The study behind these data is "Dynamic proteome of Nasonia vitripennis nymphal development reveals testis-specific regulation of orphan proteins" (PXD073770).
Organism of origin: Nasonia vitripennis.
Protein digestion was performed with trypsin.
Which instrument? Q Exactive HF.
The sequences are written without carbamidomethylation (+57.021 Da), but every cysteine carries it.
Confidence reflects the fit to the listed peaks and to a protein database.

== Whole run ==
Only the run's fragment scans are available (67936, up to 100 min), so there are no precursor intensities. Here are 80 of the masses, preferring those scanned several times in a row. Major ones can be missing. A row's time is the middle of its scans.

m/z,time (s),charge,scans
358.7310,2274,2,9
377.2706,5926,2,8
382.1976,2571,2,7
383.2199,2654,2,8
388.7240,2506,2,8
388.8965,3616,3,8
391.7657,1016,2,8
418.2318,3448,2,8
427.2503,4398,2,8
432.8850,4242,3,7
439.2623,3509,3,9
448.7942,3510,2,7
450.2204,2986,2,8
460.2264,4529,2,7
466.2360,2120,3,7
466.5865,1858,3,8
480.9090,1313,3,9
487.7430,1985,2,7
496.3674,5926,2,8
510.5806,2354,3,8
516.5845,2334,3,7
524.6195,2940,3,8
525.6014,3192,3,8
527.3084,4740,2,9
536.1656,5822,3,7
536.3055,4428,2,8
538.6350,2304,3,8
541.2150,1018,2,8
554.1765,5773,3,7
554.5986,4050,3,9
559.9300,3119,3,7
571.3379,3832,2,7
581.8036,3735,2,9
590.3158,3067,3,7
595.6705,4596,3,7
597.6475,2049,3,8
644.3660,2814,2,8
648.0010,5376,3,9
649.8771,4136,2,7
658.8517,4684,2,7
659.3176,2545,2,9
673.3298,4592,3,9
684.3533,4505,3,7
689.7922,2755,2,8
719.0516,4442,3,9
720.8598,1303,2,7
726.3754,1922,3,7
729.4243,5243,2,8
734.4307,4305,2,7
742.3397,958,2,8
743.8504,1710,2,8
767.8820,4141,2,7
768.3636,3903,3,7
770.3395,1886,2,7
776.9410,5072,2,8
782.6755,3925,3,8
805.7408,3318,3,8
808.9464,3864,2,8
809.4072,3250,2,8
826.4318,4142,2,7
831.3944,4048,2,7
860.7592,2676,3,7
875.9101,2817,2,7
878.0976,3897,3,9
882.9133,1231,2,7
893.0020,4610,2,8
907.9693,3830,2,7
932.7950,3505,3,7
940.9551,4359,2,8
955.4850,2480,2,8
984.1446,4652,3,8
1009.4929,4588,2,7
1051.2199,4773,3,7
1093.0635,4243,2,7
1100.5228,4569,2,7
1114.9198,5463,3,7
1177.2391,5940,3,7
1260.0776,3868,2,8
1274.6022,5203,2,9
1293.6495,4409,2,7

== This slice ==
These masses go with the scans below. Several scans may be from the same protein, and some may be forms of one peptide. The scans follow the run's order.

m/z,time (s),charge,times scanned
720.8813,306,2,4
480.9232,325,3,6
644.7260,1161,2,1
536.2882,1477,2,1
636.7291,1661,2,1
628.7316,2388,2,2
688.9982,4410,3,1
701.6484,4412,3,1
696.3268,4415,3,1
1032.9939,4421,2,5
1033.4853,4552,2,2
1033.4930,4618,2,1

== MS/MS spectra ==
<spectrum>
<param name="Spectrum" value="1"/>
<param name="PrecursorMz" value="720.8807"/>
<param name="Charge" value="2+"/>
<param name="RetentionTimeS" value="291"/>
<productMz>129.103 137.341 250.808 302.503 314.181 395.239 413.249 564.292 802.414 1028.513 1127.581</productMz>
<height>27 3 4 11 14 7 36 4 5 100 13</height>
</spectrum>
Proposed peptide: NAKVPEKQEQNR
Est. probability: 0.90
Runners-up: none found
Protein: Putative odorant binding protein 9 (OBP09, G8B1L4)
Annotation:
m/z 314.181: b3
m/z 395.239: b4-H2O
m/z 413.249: b4
m/z 564.292: y9(2+)
m/z 802.414: y6
m/z 1028.513: y8
m/z 1127.581: y9

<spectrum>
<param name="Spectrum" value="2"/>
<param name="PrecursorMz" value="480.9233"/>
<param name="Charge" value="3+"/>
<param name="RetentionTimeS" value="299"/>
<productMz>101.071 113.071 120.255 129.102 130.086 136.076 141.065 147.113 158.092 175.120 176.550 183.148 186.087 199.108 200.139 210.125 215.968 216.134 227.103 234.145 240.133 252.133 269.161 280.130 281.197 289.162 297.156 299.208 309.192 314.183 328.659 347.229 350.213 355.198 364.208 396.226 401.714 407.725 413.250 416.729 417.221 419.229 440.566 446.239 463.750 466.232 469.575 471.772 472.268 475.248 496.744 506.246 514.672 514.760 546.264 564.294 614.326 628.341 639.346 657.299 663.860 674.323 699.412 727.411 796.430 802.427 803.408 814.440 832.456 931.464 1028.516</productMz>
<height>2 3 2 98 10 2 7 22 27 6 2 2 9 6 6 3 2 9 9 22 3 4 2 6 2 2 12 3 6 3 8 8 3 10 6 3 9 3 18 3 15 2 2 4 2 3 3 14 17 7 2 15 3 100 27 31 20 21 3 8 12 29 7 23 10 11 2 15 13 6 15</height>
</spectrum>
Same neutral mass as scan 1, at another charge and at about the same time. Shared peaks include scan 1's b3, b4, y6, y8 and y9(2+).
Proposed peptide: NAKVPEKQEQNR
Est. probability: 0.99
Runners-up: none found
Protein: Putative odorant binding protein 9 (OBP09, G8B1L4)
Annotation:
m/z 101.071: imm Q
m/z 158.092: a2
m/z 175.120: y1
m/z 186.087: b2
m/z 199.108: int. PE-CO
m/z 200.139: int. AK
m/z 227.103: int. PE
m/z 289.162: y2
m/z 297.156: b3-NH3
m/z 299.208: int. AKV
m/z 314.183: b3
m/z 328.659: y5-H2O(2+)
m/z 355.198: int. PEK
m/z 396.226: b4-NH3
m/z 401.714: y6(2+)
m/z 413.250: b4
m/z 417.221: y3
m/z 419.229: y10(3+)
m/z 466.232: y7(2+)
m/z 475.248: precursor-NH3(3+)
m/z 506.246: y8-NH3(2+)
m/z 514.760: y8(2+)
m/z 546.264: y4
m/z 564.294: y9(2+)
m/z 628.341: y10(2+)
m/z 639.346: b6
m/z 657.299: y5-NH3
m/z 663.860: y11(2+)
m/z 674.323: y5
m/z 802.427: y6
m/z 931.464: y7
m/z 1028.516: y8

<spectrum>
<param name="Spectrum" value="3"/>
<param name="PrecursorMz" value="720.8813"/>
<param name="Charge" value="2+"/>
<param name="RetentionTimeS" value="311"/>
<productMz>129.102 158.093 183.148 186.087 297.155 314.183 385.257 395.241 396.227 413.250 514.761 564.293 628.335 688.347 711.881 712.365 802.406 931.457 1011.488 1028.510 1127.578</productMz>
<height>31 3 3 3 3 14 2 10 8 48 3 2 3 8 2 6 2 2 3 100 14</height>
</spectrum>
Same neutral mass as scan 2, at another charge and at about the same time. Recurring here: that scan's b2, b3, b4, y7, y8, y8(2+), y9(2+) and y10(2+).
Proposed peptide: NAKVPEKQEQNR
Est. probability: 0.90
Runners-up: none found
Protein: Putative odorant binding protein 9 (OBP09, G8B1L4)
Annotation:
m/z 158.093: a2
m/z 186.087: b2
m/z 297.155: b3-NH3
m/z 314.183: b3
m/z 385.257: a4
m/z 395.241: b4-H2O
m/z 396.227: b4-NH3
m/z 413.250: b4
m/z 514.761: y8(2+)
m/z 564.293: y9(2+)
m/z 628.335: y10(2+)
m/z 711.881: precursor-H2O(2+)
m/z 712.365: precursor-NH3(2+)
m/z 931.457: y7
m/z 1011.488: y8-NH3
m/z 1028.510: y8
m/z 1127.578: y9

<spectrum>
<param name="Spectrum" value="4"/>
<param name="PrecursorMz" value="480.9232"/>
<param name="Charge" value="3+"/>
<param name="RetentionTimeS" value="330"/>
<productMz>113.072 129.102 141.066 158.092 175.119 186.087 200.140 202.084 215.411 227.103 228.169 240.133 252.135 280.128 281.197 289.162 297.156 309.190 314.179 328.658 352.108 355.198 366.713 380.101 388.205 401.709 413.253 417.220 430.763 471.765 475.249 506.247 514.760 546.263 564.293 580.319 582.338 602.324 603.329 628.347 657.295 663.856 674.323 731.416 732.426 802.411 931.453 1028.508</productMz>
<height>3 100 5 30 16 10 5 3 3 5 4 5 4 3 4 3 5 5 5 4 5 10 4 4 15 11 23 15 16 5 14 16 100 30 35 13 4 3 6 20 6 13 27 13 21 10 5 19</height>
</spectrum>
The same neutral mass as scan 3, in a different charge state and at about the same time. The peaks in common include that scan's b2, b3, b4, y7, y8, y8(2+), y9(2+) and y10(2+).
Proposed peptide: NAKVPEKQEQNR
Est. probability: 0.99
Runners-up: none found
Protein: Putative odorant binding protein 9 (OBP09, G8B1L4)
Annotation:
m/z 158.092: a2
m/z 175.119: y1
m/z 186.087: b2
m/z 200.140: int. AK
m/z 227.103: int. PE
m/z 228.169: int. KV
m/z 289.162: y2
m/z 297.156: b3-NH3
m/z 314.179: b3
m/z 328.658: y5-H2O(2+)
m/z 355.198: int. PEK
m/z 401.709: y6(2+)
m/z 413.253: b4
m/z 417.220: y3
m/z 475.249: precursor-NH3(3+)
m/z 506.247: y8-NH3(2+)
m/z 514.760: y8(2+)
m/z 546.263: y4
m/z 564.293: y9(2+)
m/z 628.347: y10(2+)
m/z 657.295: y5-NH3
m/z 663.856: y11(2+)
m/z 674.323: y5
m/z 802.411: y6
m/z 931.453: y7
m/z 1028.508: y8

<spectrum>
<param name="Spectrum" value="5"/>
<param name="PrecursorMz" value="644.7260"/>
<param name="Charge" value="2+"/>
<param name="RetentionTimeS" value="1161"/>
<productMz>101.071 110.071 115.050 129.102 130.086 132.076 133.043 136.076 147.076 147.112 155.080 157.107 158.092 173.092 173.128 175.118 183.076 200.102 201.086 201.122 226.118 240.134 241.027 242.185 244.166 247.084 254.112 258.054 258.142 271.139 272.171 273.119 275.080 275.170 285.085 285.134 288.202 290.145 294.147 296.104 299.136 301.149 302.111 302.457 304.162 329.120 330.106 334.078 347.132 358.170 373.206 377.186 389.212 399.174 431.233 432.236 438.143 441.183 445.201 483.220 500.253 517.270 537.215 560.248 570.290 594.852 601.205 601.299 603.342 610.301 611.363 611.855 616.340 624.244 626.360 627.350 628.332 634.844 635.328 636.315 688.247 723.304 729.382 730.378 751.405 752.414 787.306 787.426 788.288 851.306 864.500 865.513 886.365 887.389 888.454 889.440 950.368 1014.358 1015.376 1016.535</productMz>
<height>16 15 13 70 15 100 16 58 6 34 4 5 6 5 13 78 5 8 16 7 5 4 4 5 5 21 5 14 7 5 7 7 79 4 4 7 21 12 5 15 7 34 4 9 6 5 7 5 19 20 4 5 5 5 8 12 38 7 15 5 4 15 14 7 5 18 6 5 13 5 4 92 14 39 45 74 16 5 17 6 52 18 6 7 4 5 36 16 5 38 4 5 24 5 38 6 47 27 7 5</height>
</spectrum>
Proposed peptide: NCYYSCM(ox)M(ox)K
Est. probability: 0.99
Runners-up: none found
Protein: Putative odorant binding protein 9 (OBP09, G8B1L4)
Annotation:
m/z 129.102: y1-H2O
m/z 130.086: y1-NH3
m/z 133.043: imm C(cam)
m/z 136.076: imm Y
m/z 147.112: y1
m/z 247.084: a2
m/z 258.054: b2-NH3
m/z 275.080: b2
m/z 294.147: y2
m/z 377.186: y3-CH4SO
m/z 438.143: b3
m/z 441.183: y3
m/z 537.215: y4-CH4SO
m/z 601.205: b4
m/z 624.244: y5-CH4SO
m/z 787.306: y6-CH4SO
m/z 851.306: y6
m/z 950.368: y7-CH4SO
Apparently also in the isolation window: EAAQTGNVQVDR (2+), giving y1 175.118, b2 201.086, y2 290.145, y3 389.212, y4 517.270, y5 616.340, y6 730.378, y8 888.454

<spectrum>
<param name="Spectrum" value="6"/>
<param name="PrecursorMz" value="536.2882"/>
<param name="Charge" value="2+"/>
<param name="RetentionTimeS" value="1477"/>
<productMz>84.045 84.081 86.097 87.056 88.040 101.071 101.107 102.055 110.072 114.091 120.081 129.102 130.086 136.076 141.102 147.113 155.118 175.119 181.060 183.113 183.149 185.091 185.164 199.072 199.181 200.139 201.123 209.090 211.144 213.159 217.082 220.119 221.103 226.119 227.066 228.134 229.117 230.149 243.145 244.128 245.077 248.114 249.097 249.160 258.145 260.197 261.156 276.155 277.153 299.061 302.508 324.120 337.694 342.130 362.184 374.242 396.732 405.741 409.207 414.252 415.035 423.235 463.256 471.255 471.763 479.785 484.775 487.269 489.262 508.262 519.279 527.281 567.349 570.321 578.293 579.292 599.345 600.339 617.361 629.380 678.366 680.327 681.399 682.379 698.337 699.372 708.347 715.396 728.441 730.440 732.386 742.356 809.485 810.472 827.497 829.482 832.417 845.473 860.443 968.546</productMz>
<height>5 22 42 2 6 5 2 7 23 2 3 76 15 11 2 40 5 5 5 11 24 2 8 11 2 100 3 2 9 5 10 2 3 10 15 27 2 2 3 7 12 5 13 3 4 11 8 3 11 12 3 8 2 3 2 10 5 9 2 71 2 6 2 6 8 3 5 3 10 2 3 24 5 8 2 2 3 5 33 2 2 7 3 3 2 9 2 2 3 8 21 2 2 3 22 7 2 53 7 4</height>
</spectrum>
Proposed peptide: EDPIKDINK
Est. probability: 0.99
Runners-up: none found
Protein: Putative odorant binding protein 9 (OBP09, G8B1L4)
Annotation:
m/z 84.045: imm E-H2O
m/z 84.081: imm K-NH3
m/z 86.097: imm L/I
m/z 87.056: imm N
m/z 88.040: imm D
m/z 101.107: imm K
m/z 102.055: a1
m/z 129.102: y1-H2O
m/z 130.086: y1-NH3
m/z 147.113: y1
m/z 217.082: a2
m/z 227.066: b2-H2O
m/z 243.145: y2-H2O
m/z 244.128: y2-NH3
m/z 245.077: b2
m/z 261.156: y2
m/z 324.120: b3-H2O
m/z 342.130: b3
m/z 374.242: y3
m/z 405.741: y7-NH3(2+)
m/z 414.252: y7(2+)
m/z 463.256: y8-NH3(2+)
m/z 471.255: y4-H2O
m/z 471.763: y8(2+)
m/z 489.262: y4
m/z 527.281: precursor-H2O(2+)
m/z 567.349: int. PIKDI
m/z 599.345: y5-H2O
m/z 600.339: y5-NH3
m/z 617.361: y5
m/z 680.327: b6-H2O
m/z 698.337: b6
m/z 730.440: y6
m/z 809.485: y7-H2O
m/z 810.472: y7-NH3
m/z 827.497: y7

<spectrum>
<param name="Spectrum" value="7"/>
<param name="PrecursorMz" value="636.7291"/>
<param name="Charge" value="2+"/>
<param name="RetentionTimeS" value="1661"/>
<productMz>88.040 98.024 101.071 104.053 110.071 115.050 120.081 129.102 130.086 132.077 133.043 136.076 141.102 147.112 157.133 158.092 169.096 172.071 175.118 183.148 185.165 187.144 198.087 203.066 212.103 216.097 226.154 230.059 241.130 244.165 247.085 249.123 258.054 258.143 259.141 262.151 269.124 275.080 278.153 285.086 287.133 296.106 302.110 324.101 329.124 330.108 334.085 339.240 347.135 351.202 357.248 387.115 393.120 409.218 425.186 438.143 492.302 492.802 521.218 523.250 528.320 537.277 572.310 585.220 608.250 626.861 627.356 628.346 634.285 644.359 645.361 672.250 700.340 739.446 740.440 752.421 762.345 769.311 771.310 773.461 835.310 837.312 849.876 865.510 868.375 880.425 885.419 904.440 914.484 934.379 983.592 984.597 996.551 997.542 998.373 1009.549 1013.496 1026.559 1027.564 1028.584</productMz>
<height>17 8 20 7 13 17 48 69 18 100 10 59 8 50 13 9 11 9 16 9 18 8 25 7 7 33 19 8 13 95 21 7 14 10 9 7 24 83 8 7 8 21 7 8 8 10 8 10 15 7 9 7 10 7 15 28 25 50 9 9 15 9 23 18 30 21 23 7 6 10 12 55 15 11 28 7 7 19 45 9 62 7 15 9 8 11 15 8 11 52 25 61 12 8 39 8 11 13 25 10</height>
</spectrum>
Relative to scan 5, the neutral mass is about 15.99 Da lighter. The peaks in common include that scan's b2, b3 and y1. Shifted by that mass: that scan's y2 to 278.153, y3 to 425.186, y6 to 835.310.
Proposed peptide: NCYYSCM(ox)MK
Est. probability: 0.90
Runners-up: NCYYSCMM(ox)K 0.05
Positional isomers that this scan does not fully resolve.
Protein: Putative odorant binding protein 9 (OBP09, G8B1L4)
Annotation (top candidate):
m/z 104.053: imm M
m/z 129.102: y1-H2O
m/z 130.086: y1-NH3
m/z 133.043: imm C(cam)
m/z 136.076: imm Y
m/z 147.112: y1
m/z 247.085: a2
m/z 258.054: b2-NH3
m/z 275.080: b2
m/z 278.153: y2
m/z 425.186: y3
m/z 438.143: b3
m/z 521.218: y4-CH4SO
m/z 585.220: y4
m/z 608.250: y5-CH4SO
m/z 672.250: y5
m/z 771.310: y6-CH4SO
m/z 835.310: y6
m/z 934.379: y7-CH4SO
m/z 998.373: y7

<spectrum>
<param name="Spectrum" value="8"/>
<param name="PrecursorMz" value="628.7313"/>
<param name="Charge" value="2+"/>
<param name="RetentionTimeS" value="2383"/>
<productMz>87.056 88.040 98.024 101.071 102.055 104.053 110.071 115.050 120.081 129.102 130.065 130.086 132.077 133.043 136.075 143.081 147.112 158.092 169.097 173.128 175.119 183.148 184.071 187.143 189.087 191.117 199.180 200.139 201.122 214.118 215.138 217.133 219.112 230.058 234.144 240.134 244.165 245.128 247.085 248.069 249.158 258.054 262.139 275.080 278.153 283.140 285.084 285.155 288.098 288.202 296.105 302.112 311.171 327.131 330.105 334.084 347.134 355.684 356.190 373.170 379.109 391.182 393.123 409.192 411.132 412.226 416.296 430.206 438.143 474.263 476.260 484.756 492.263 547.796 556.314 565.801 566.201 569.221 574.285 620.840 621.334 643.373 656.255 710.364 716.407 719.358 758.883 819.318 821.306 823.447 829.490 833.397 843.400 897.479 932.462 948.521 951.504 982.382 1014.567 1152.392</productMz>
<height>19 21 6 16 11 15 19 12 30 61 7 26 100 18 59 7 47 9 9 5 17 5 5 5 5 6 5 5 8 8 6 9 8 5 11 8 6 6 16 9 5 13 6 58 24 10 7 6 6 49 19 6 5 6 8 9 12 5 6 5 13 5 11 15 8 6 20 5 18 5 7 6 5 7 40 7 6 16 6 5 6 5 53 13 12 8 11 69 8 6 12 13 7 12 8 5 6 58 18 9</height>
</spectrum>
Relative to scan 7, this peptide measures about 16.00 Da lighter. The peaks in common include scan 7's b2, b3, y1 and y2. Moved by the same mass: that scan's y3 to 409.192, y4 to 569.221, y5 to 656.255, y6 to 819.318, y7 to 982.382.
Proposed peptide: NCYYSCMMK
Est. probability: 0.99
Runners-up: none found
Protein: Putative odorant binding protein 9 (OBP09, G8B1L4)
Annotation:
m/z 87.056: a1
m/z 104.053: imm M
m/z 129.102: y1-H2O
m/z 130.086: y1-NH3
m/z 133.043: imm C(cam)
m/z 136.075: imm Y
m/z 147.112: y1
m/z 247.085: a2
m/z 258.054: b2-NH3
m/z 275.080: b2
m/z 278.153: y2
m/z 379.109: int. SCM
m/z 391.182: y3-H2O
m/z 393.123: int. YSC-H2O
m/z 409.192: y3
m/z 411.132: int. YSC
m/z 438.143: b3
m/z 569.221: y4
m/z 656.255: y5
m/z 819.318: y6
m/z 982.382: y7

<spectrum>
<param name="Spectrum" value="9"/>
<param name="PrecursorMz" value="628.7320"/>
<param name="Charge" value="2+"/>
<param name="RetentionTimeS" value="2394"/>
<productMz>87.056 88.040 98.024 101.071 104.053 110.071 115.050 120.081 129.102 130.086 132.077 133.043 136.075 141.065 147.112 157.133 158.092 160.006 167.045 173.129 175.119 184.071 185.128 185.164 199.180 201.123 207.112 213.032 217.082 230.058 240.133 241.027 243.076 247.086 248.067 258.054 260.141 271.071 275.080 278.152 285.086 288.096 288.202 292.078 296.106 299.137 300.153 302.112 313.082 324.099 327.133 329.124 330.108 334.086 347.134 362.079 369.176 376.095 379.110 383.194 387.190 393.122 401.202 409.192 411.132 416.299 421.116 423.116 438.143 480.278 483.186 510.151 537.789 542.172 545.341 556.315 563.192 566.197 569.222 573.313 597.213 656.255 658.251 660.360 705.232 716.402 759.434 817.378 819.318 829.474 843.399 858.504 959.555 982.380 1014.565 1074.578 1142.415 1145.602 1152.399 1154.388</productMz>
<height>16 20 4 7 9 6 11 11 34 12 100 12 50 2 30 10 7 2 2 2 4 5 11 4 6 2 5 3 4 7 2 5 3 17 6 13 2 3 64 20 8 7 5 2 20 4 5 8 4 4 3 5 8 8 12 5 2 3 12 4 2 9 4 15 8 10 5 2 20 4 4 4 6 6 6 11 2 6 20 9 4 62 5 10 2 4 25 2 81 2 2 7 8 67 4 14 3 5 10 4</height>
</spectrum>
Same precursor as scan 8 and at about the same time. Shared peaks include scan 8's b3, y1, y2, y3, y4, y5, y6 and y7.
Proposed peptide: NCYYSCMMK
Est. probability: 0.99
Runners-up: none found
Protein: Putative odorant binding protein 9 (OBP09, G8B1L4)
Annotation:
m/z 87.056: a1
m/z 104.053: imm M
m/z 129.102: y1-H2O
m/z 130.086: y1-NH3
m/z 133.043: imm C(cam)
m/z 136.075: imm Y
m/z 147.112: y1
m/z 230.058: int. SC-H2O
m/z 247.086: a2
m/z 248.067: int. SC
m/z 258.054: b2-NH3
m/z 260.141: y2-H2O
m/z 275.080: b2
m/z 278.152: y2
m/z 292.078: int. CM
m/z 296.106: int. CY-CO
m/z 299.137: int. YY-CO
m/z 324.099: int. CY
m/z 327.133: int. YY
m/z 379.110: int. SCM
m/z 393.122: int. YSC-H2O
m/z 409.192: y3
m/z 411.132: int. YSC
m/z 421.116: b3-NH3
m/z 423.116: int. CMM
m/z 438.143: b3
m/z 483.186: y7-NH3(2+)
m/z 510.151: int. SCMM
m/z 542.172: int. YSCM
m/z 563.192: y8-NH3(2+)
m/z 569.222: y4
m/z 656.255: y5
m/z 819.318: y6
m/z 982.380: y7
m/z 1142.415: y8

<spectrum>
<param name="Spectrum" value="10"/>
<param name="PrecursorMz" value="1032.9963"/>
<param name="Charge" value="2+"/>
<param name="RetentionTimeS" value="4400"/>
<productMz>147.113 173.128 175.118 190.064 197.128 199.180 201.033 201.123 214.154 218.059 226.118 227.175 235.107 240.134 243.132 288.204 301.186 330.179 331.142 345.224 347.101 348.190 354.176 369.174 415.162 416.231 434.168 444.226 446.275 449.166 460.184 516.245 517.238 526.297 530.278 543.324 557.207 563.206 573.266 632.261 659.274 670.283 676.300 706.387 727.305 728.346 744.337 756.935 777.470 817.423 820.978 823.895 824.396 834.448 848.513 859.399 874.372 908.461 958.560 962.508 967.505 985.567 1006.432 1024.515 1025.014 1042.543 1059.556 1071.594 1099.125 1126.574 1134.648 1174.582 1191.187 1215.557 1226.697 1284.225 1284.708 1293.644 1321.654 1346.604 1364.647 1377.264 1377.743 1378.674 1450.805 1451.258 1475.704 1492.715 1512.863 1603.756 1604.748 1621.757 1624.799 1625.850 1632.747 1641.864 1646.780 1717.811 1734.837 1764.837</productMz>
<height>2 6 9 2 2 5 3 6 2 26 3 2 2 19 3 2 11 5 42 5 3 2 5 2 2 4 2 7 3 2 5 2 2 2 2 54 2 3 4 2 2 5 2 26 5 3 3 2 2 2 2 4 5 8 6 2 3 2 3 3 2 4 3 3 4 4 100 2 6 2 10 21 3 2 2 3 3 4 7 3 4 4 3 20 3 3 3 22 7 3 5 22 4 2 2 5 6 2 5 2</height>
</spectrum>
Proposed peptide: GCLIENGFDPQQYPTGLR
Est. probability: 0.99
Runners-up: none found
Protein: Putative odorant binding protein 9 (OBP09, G8B1L4)
Annotation:
m/z 175.118: y1
m/z 190.064: a2
m/z 199.180: int. LI-CO
m/z 218.059: b2
m/z 226.118: int. PQ
m/z 227.175: int. LI
m/z 243.132: int. IE
m/z 288.204: y2
m/z 331.142: b3
m/z 345.224: y3
m/z 354.176: int. PQQ
m/z 416.231: a4
m/z 434.168: int. NGFD
m/z 444.226: b4
m/z 446.275: y4
m/z 516.245: int. CLIE
m/z 517.238: int. PQQY
m/z 526.297: y5-NH3
m/z 530.278: y9(2+)
m/z 543.324: y5
m/z 573.266: b5
m/z 670.283: b6-NH3
m/z 706.387: y6
m/z 727.305: b7-NH3
m/z 744.337: b7
m/z 817.423: y7-NH3
m/z 834.448: y7
m/z 874.372: b8-NH3
m/z 962.508: y8
m/z 1006.432: b9
m/z 1059.556: y9
m/z 1174.582: y10
m/z 1321.654: y11
m/z 1378.674: y12
m/z 1492.715: y13
m/z 1603.756: y14-H2O
m/z 1604.748: y14-H2O isotope
m/z 1621.757: y14
m/z 1717.811: y15-NH3
m/z 1734.837: y15

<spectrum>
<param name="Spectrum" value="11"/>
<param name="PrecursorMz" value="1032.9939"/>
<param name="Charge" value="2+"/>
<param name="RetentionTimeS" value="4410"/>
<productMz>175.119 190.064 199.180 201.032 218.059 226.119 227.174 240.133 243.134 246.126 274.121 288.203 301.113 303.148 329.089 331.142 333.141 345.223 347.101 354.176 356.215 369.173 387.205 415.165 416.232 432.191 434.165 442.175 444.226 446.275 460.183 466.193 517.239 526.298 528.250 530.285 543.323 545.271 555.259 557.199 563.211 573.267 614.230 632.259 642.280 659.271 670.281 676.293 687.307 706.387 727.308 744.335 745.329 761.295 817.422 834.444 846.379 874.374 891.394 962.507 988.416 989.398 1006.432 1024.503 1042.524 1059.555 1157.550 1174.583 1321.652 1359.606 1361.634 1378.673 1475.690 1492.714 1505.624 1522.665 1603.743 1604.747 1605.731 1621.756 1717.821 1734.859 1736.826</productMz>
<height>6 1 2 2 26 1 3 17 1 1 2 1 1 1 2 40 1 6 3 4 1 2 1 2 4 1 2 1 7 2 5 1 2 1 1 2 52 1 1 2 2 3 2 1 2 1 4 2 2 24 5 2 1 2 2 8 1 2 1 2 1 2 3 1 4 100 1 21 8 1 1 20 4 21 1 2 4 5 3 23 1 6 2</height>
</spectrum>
The same precursor as scan 10 and at about the same time. Recurring here: scan 10's y8, y9, y9(2+), y10, y11, y12, y13 and y14.
Proposed peptide: GCLIENGFDPQQYPTGLR
Est. probability: 0.99
Runners-up: none found
Protein: Putative odorant binding protein 9 (OBP09, G8B1L4)
Annotation:
m/z 175.119: y1
m/z 190.064: a2
m/z 199.180: int. LI-CO
m/z 218.059: b2
m/z 226.119: int. PQ
m/z 227.174: int. LI
m/z 243.134: int. IE
m/z 246.126: int. CL-CO
m/z 274.121: int. CL
m/z 288.203: y2
m/z 301.113: int. ENG
m/z 303.148: a3
m/z 331.142: b3
m/z 345.223: y3
m/z 354.176: int. PQQ
m/z 356.215: int. LIE
m/z 387.205: int. CLI
m/z 416.232: a4
m/z 434.165: int. NGFD
m/z 444.226: b4
m/z 446.275: y4
m/z 517.239: int. PQQY
m/z 526.298: y5-NH3
m/z 530.285: y9(2+)
m/z 543.323: y5
m/z 545.271: a5
m/z 555.259: b5-H2O
m/z 573.267: b5
m/z 670.281: b6-NH3
m/z 687.307: b6
m/z 706.387: y6
m/z 727.308: b7-NH3
m/z 744.335: b7
m/z 817.422: y7-NH3
m/z 834.444: y7
m/z 874.374: b8-NH3
m/z 891.394: b8
m/z 962.507: y8
m/z 988.416: b9-H2O
m/z 989.398: b9-NH3
m/z 1006.432: b9
m/z 1042.524: y9-NH3
m/z 1059.555: y9
m/z 1157.550: y10-NH3
m/z 1174.583: y10
m/z 1321.652: y11
m/z 1359.606: b12
m/z 1361.634: y12-NH3
m/z 1378.673: y12
m/z 1475.690: y13-NH3
m/z 1492.714: y13
m/z 1505.624: b13-NH3
m/z 1522.665: b13
m/z 1603.743: y14-H2O
m/z 1604.747: y14-H2O isotope
m/z 1621.756: y14
m/z 1717.821: y15-NH3

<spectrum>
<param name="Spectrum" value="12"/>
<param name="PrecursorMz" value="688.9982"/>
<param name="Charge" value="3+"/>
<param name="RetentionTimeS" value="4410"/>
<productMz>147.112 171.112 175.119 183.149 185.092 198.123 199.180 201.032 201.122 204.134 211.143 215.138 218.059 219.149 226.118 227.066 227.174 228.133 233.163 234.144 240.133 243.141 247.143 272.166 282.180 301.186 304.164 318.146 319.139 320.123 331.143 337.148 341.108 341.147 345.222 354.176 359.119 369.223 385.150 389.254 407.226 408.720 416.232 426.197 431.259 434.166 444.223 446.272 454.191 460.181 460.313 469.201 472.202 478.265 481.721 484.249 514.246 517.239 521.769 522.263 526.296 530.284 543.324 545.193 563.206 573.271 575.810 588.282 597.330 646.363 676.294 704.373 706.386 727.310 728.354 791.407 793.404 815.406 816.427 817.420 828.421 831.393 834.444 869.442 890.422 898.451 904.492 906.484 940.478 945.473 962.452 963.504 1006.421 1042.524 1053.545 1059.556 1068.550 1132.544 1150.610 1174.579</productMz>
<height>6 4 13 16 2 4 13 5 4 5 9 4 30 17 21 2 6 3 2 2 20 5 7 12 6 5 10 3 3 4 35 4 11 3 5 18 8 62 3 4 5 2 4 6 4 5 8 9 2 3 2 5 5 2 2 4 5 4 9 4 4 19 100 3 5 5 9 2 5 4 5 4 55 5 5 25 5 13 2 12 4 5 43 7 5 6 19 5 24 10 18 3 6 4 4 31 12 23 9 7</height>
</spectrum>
Same neutral mass as scan 11, at another charge and at about the same time. Shared peaks include scan 11's y3, y4, y5, y6, y7, y9, y9(2+) and y10.
Proposed peptide: GCLIENGFDPQQYPTGLR
Est. probability: 0.99
Runners-up: none found
Protein: Putative odorant binding protein 9 (OBP09, G8B1L4)
Annotation:
m/z 171.112: int. GL
m/z 175.119: y1
m/z 198.123: int. PQ-CO
m/z 199.180: int. LI-CO
m/z 218.059: b2
m/z 226.118: int. PQ
m/z 227.174: int. LI
m/z 272.166: y5(2+)
m/z 319.139: int. NGF
m/z 320.123: int. GFD
m/z 331.143: b3
m/z 341.147: int. DPQ
m/z 345.222: y3
m/z 354.176: int. PQQ
m/z 408.720: y7-H2O(2+)
m/z 416.232: a4
m/z 434.166: int. NGFD
m/z 444.223: b4
m/z 446.272: y4
m/z 469.201: int. DPQQ
m/z 517.239: int. PQQY
m/z 521.769: y9-NH3(2+)
m/z 526.296: y5-NH3
m/z 530.284: y9(2+)
m/z 543.324: y5
m/z 573.271: b5
m/z 706.386: y6
m/z 727.310: b7-NH3
m/z 816.427: y7-H2O
m/z 817.420: y7-NH3
m/z 834.444: y7
m/z 945.473: y8-NH3
m/z 1006.421: b9
m/z 1042.524: y9-NH3
m/z 1059.556: y9
m/z 1174.579: y10
Apparently also in the isolation window: EDNLLSCINLGK (2+), giving y1 147.112, y2 204.134, b3 359.119, y4 431.259, b4 472.202, y6 704.373, y7 791.407, y8 904.492

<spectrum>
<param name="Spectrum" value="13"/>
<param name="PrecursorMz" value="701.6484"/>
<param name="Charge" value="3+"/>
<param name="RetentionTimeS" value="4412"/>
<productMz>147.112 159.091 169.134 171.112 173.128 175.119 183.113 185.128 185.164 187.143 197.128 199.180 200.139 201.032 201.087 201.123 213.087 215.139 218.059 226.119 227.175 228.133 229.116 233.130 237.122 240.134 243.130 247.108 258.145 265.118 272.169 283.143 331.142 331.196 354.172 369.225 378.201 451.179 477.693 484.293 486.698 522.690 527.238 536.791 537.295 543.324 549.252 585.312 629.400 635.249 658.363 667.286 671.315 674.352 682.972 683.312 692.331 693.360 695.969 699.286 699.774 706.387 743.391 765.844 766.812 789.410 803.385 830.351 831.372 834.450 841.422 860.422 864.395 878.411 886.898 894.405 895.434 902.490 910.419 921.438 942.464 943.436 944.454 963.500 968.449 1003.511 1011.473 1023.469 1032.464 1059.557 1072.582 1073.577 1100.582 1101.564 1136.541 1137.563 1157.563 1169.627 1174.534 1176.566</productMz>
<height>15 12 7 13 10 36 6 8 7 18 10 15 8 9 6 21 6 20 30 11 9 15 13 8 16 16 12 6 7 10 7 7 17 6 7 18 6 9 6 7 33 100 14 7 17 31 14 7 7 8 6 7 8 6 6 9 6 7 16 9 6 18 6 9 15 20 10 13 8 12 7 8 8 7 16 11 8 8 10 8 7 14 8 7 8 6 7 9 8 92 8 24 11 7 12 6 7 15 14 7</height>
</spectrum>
Relative to scan 10, the neutral mass is about 37.95 Da heavier. The peaks in common include that scan's b2, b3, y1, y5, y6, y7 and y9.
Proposed peptide: GCLIENGFDPQQYPTGLR with a calcium ion in place of two protons (+37.947 Da) (unlocalised)
Est. probability: 0.90
Runners-up: none found
Protein: Putative odorant binding protein 9 (OBP09, G8B1L4)
Annotation:
m/z 175.119: y1
m/z 218.059: b2
m/z 272.169: y5(2+)
m/z 331.142: b3
m/z 543.324: y5
m/z 695.969: precursor-NH3(3+)
m/z 706.387: y6
m/z 765.844: y13(2+)
m/z 830.351: y14(2+)
m/z 834.450: y7
m/z 886.898: y15(2+)
m/z 943.436: y16(2+)
m/z 1059.557: y9

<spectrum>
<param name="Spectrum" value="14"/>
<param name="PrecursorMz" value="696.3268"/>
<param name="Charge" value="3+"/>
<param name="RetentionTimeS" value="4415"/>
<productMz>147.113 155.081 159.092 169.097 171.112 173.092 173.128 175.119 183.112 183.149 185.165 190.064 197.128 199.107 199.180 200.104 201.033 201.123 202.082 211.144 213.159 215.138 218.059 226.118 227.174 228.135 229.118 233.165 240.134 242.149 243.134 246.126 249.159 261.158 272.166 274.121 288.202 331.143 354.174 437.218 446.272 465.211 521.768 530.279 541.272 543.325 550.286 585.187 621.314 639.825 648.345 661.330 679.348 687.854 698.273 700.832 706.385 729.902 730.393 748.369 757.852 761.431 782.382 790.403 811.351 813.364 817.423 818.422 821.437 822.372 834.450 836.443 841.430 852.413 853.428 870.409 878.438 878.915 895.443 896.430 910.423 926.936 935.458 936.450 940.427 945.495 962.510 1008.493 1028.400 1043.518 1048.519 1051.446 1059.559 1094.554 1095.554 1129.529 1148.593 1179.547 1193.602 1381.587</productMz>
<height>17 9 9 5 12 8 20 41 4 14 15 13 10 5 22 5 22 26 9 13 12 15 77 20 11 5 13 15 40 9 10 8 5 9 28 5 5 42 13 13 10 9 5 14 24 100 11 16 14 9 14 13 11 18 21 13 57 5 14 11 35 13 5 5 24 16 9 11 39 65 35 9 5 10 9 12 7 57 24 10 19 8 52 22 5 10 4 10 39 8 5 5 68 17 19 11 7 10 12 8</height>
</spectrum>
Relative to scan 10, this peptide measures about 21.98 Da heavier. Shared peaks include that scan's y2, y4, y5, y6, y7, y8, y9 and y9(2+). Moved by the same mass: that scan's b9 to 1028.400.
Proposed peptide: GCLIENGFDPQQYPTGLR and a sodium ion in place of a proton (+21.982 Da), position not fixed by the fragments
Est. probability: 0.90
Runners-up: none found
Protein: Putative odorant binding protein 9 (OBP09, G8B1L4)
Annotation:
m/z 171.112: int. GL
m/z 175.119: y1
m/z 190.064: a2
m/z 199.107: int. PT
m/z 199.180: int. LI-CO
m/z 215.138: int. IE-CO
m/z 218.059: b2
m/z 226.118: int. PQ
m/z 227.174: int. LI
m/z 243.134: int. IE
m/z 246.126: int. CL-CO
m/z 272.166: y5(2+)
m/z 274.121: int. CL
m/z 288.202: y2
m/z 331.143: b3
m/z 354.174: int. PQQ
m/z 446.272: y4
m/z 521.768: y9-NH3(2+)
m/z 530.279: y9(2+)
m/z 543.325: y5
m/z 700.832: y12(2+)
m/z 706.385: y6
m/z 757.852: y13(2+)
m/z 813.364: y14-H2O(2+)
m/z 817.423: y7-NH3
m/z 822.372: y14(2+)
m/z 834.450: y7
m/z 870.409: y15-NH3(2+)
m/z 878.915: y15(2+)
m/z 926.936: y16-NH3(2+)
m/z 935.458: y16(2+)
m/z 962.510: y8
m/z 1028.400: b9
m/z 1059.559: y9
m/z 1179.547: y10-NH3
m/z 1381.587: b12

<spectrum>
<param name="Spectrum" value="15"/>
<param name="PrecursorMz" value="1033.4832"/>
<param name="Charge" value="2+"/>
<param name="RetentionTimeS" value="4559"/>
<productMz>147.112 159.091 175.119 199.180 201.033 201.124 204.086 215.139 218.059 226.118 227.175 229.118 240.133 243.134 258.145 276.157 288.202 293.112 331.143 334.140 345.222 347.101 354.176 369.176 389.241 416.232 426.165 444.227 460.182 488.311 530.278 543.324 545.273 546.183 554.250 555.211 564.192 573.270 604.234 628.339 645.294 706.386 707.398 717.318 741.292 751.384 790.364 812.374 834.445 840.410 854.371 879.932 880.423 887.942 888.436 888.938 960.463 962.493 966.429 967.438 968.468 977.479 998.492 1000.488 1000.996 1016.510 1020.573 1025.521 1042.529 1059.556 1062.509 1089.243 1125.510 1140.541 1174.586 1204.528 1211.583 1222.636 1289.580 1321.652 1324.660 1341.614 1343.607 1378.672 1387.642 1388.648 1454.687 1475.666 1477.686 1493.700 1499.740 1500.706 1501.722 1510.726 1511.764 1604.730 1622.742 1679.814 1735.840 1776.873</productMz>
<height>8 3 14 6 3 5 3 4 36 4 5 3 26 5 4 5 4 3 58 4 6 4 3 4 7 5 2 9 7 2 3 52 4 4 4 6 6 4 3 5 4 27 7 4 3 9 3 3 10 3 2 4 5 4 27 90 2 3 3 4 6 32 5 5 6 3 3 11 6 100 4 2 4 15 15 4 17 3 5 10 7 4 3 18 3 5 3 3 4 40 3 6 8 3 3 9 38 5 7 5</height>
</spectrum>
Compared with scan 10, the neutral mass is about 0.97 Da heavier. Shared peaks include scan 10's y5, y6, y7, y9, y9(2+), y10, y11 and y12. Moved by the same mass: that scan's y13 to 1493.700, y14 to 1622.742, y15 to 1735.840.
Proposed peptide: GCLIEN(deam)GFDPQQYPTGLR
Est. probability: 0.99
Runners-up: none found
Protein: Putative odorant binding protein 9 (OBP09, G8B1L4)
Annotation:
m/z 175.119: y1
m/z 199.180: int. LI-CO
m/z 215.139: int. IE-CO
m/z 218.059: b2
m/z 226.118: int. PQ
m/z 227.175: int. LI
m/z 243.134: int. IE
m/z 288.202: y2
m/z 331.143: b3
m/z 345.222: y3
m/z 354.176: int. PQQ
m/z 416.232: a4
m/z 444.227: b4
m/z 530.278: y9(2+)
m/z 543.324: y5
m/z 545.273: a5
m/z 573.270: b5
m/z 706.386: y6
m/z 834.445: y7
m/z 1042.529: y9-NH3
m/z 1059.556: y9
m/z 1174.586: y10
m/z 1321.652: y11
m/z 1378.672: y12
m/z 1493.700: y13
m/z 1604.730: y14-H2O
m/z 1622.742: y14
m/z 1735.840: y15

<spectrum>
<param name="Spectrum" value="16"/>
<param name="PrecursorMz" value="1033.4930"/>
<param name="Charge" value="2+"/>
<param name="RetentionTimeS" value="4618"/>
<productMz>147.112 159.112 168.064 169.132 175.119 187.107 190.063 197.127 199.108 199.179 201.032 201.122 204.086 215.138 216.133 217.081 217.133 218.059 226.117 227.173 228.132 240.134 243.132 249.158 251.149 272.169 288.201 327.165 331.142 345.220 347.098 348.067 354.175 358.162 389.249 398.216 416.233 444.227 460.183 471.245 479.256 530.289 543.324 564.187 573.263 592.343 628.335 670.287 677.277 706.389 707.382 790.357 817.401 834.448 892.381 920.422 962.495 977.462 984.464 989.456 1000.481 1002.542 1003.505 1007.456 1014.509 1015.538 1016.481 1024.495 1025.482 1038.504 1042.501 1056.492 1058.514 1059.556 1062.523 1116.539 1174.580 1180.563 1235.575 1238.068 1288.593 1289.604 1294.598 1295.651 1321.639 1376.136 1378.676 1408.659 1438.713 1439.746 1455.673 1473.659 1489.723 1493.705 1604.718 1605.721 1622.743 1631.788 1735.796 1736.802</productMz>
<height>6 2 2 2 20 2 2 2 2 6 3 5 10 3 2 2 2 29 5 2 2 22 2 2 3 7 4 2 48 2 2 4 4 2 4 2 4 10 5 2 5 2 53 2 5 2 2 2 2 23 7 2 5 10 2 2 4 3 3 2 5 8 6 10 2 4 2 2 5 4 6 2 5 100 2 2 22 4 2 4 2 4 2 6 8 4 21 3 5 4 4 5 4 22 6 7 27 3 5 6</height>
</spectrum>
The same precursor as scan 15. Recurring here: that scan's y7, y9, y9(2+), y10, y11, y12, y13 and y14.
Proposed peptide: GCLIEN(deam)GFDPQQYPTGLR
Est. probability: 0.99
Runners-up: none found
Protein: Putative odorant binding protein 9 (OBP09, G8B1L4)
Annotation:
m/z 175.119: y1
m/z 190.063: a2
m/z 199.108: int. PT
m/z 199.179: int. LI-CO
m/z 215.138: int. IE-CO
m/z 218.059: b2
m/z 226.117: int. PQ
m/z 227.173: int. LI
m/z 243.132: int. IE
m/z 288.201: y2
m/z 331.142: b3
m/z 345.220: y3
m/z 354.175: int. PQQ
m/z 358.162: int. IEN(deam)
m/z 416.233: a4
m/z 444.227: b4
m/z 471.245: int. LIEN(deam)
m/z 530.289: y9(2+)
m/z 543.324: y5
m/z 573.263: b5
m/z 670.287: b6-H2O
m/z 706.389: y6
m/z 834.448: y7
m/z 892.381: b8
m/z 962.495: y8
m/z 1024.495: precursor-H2O(2+)
m/z 1059.556: y9
m/z 1174.580: y10
m/z 1321.639: y11
m/z 1378.676: y12
m/z 1493.705: y13
m/z 1604.718: y14-H2O
m/z 1605.721: y14-NH3
m/z 1622.743: y14
m/z 1735.796: y15
m/z 1736.802: y15 isotope

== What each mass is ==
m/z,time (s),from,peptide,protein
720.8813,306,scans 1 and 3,NAKVPEKQEQNR,OBP09
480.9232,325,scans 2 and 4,NAKVPEKQEQNR,OBP09
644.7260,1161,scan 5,NCYYSCM(ox)M(ox)K,OBP09
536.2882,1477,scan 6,EDPIKDINK,OBP09
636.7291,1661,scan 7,NCYYSCM(ox)MK (site uncertain),OBP09
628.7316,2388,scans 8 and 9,NCYYSCMMK,OBP09
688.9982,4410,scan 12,GCLIENGFDPQQYPTGLR,OBP09
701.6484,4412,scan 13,"GCLIENGFDPQQYPTGLR and a calcium ion in place of two protons (+37.947 Da), position not fixed by the fragments",OBP09
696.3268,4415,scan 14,"GCLIENGFDPQQYPTGLR plus a sodium ion in place of a proton (+21.982 Da), site not determined",OBP09
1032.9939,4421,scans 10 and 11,GCLIENGFDPQQYPTGLR,OBP09
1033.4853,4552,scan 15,GCLIEN(deam)GFDPQQYPTGLR,OBP09
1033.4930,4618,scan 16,GCLIEN(deam)GFDPQQYPTGLR,OBP09

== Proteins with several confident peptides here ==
- Scans 1, 2, 3, 4, 5, 6, 7, 8, 9, 10, 11, 12, 13, 14, 15 and 16: 4 peptides of Putative odorant binding protein 9 (OBP09, G8B1L4). These scans cover residues 18-26 and 31-69 of its 124 residues.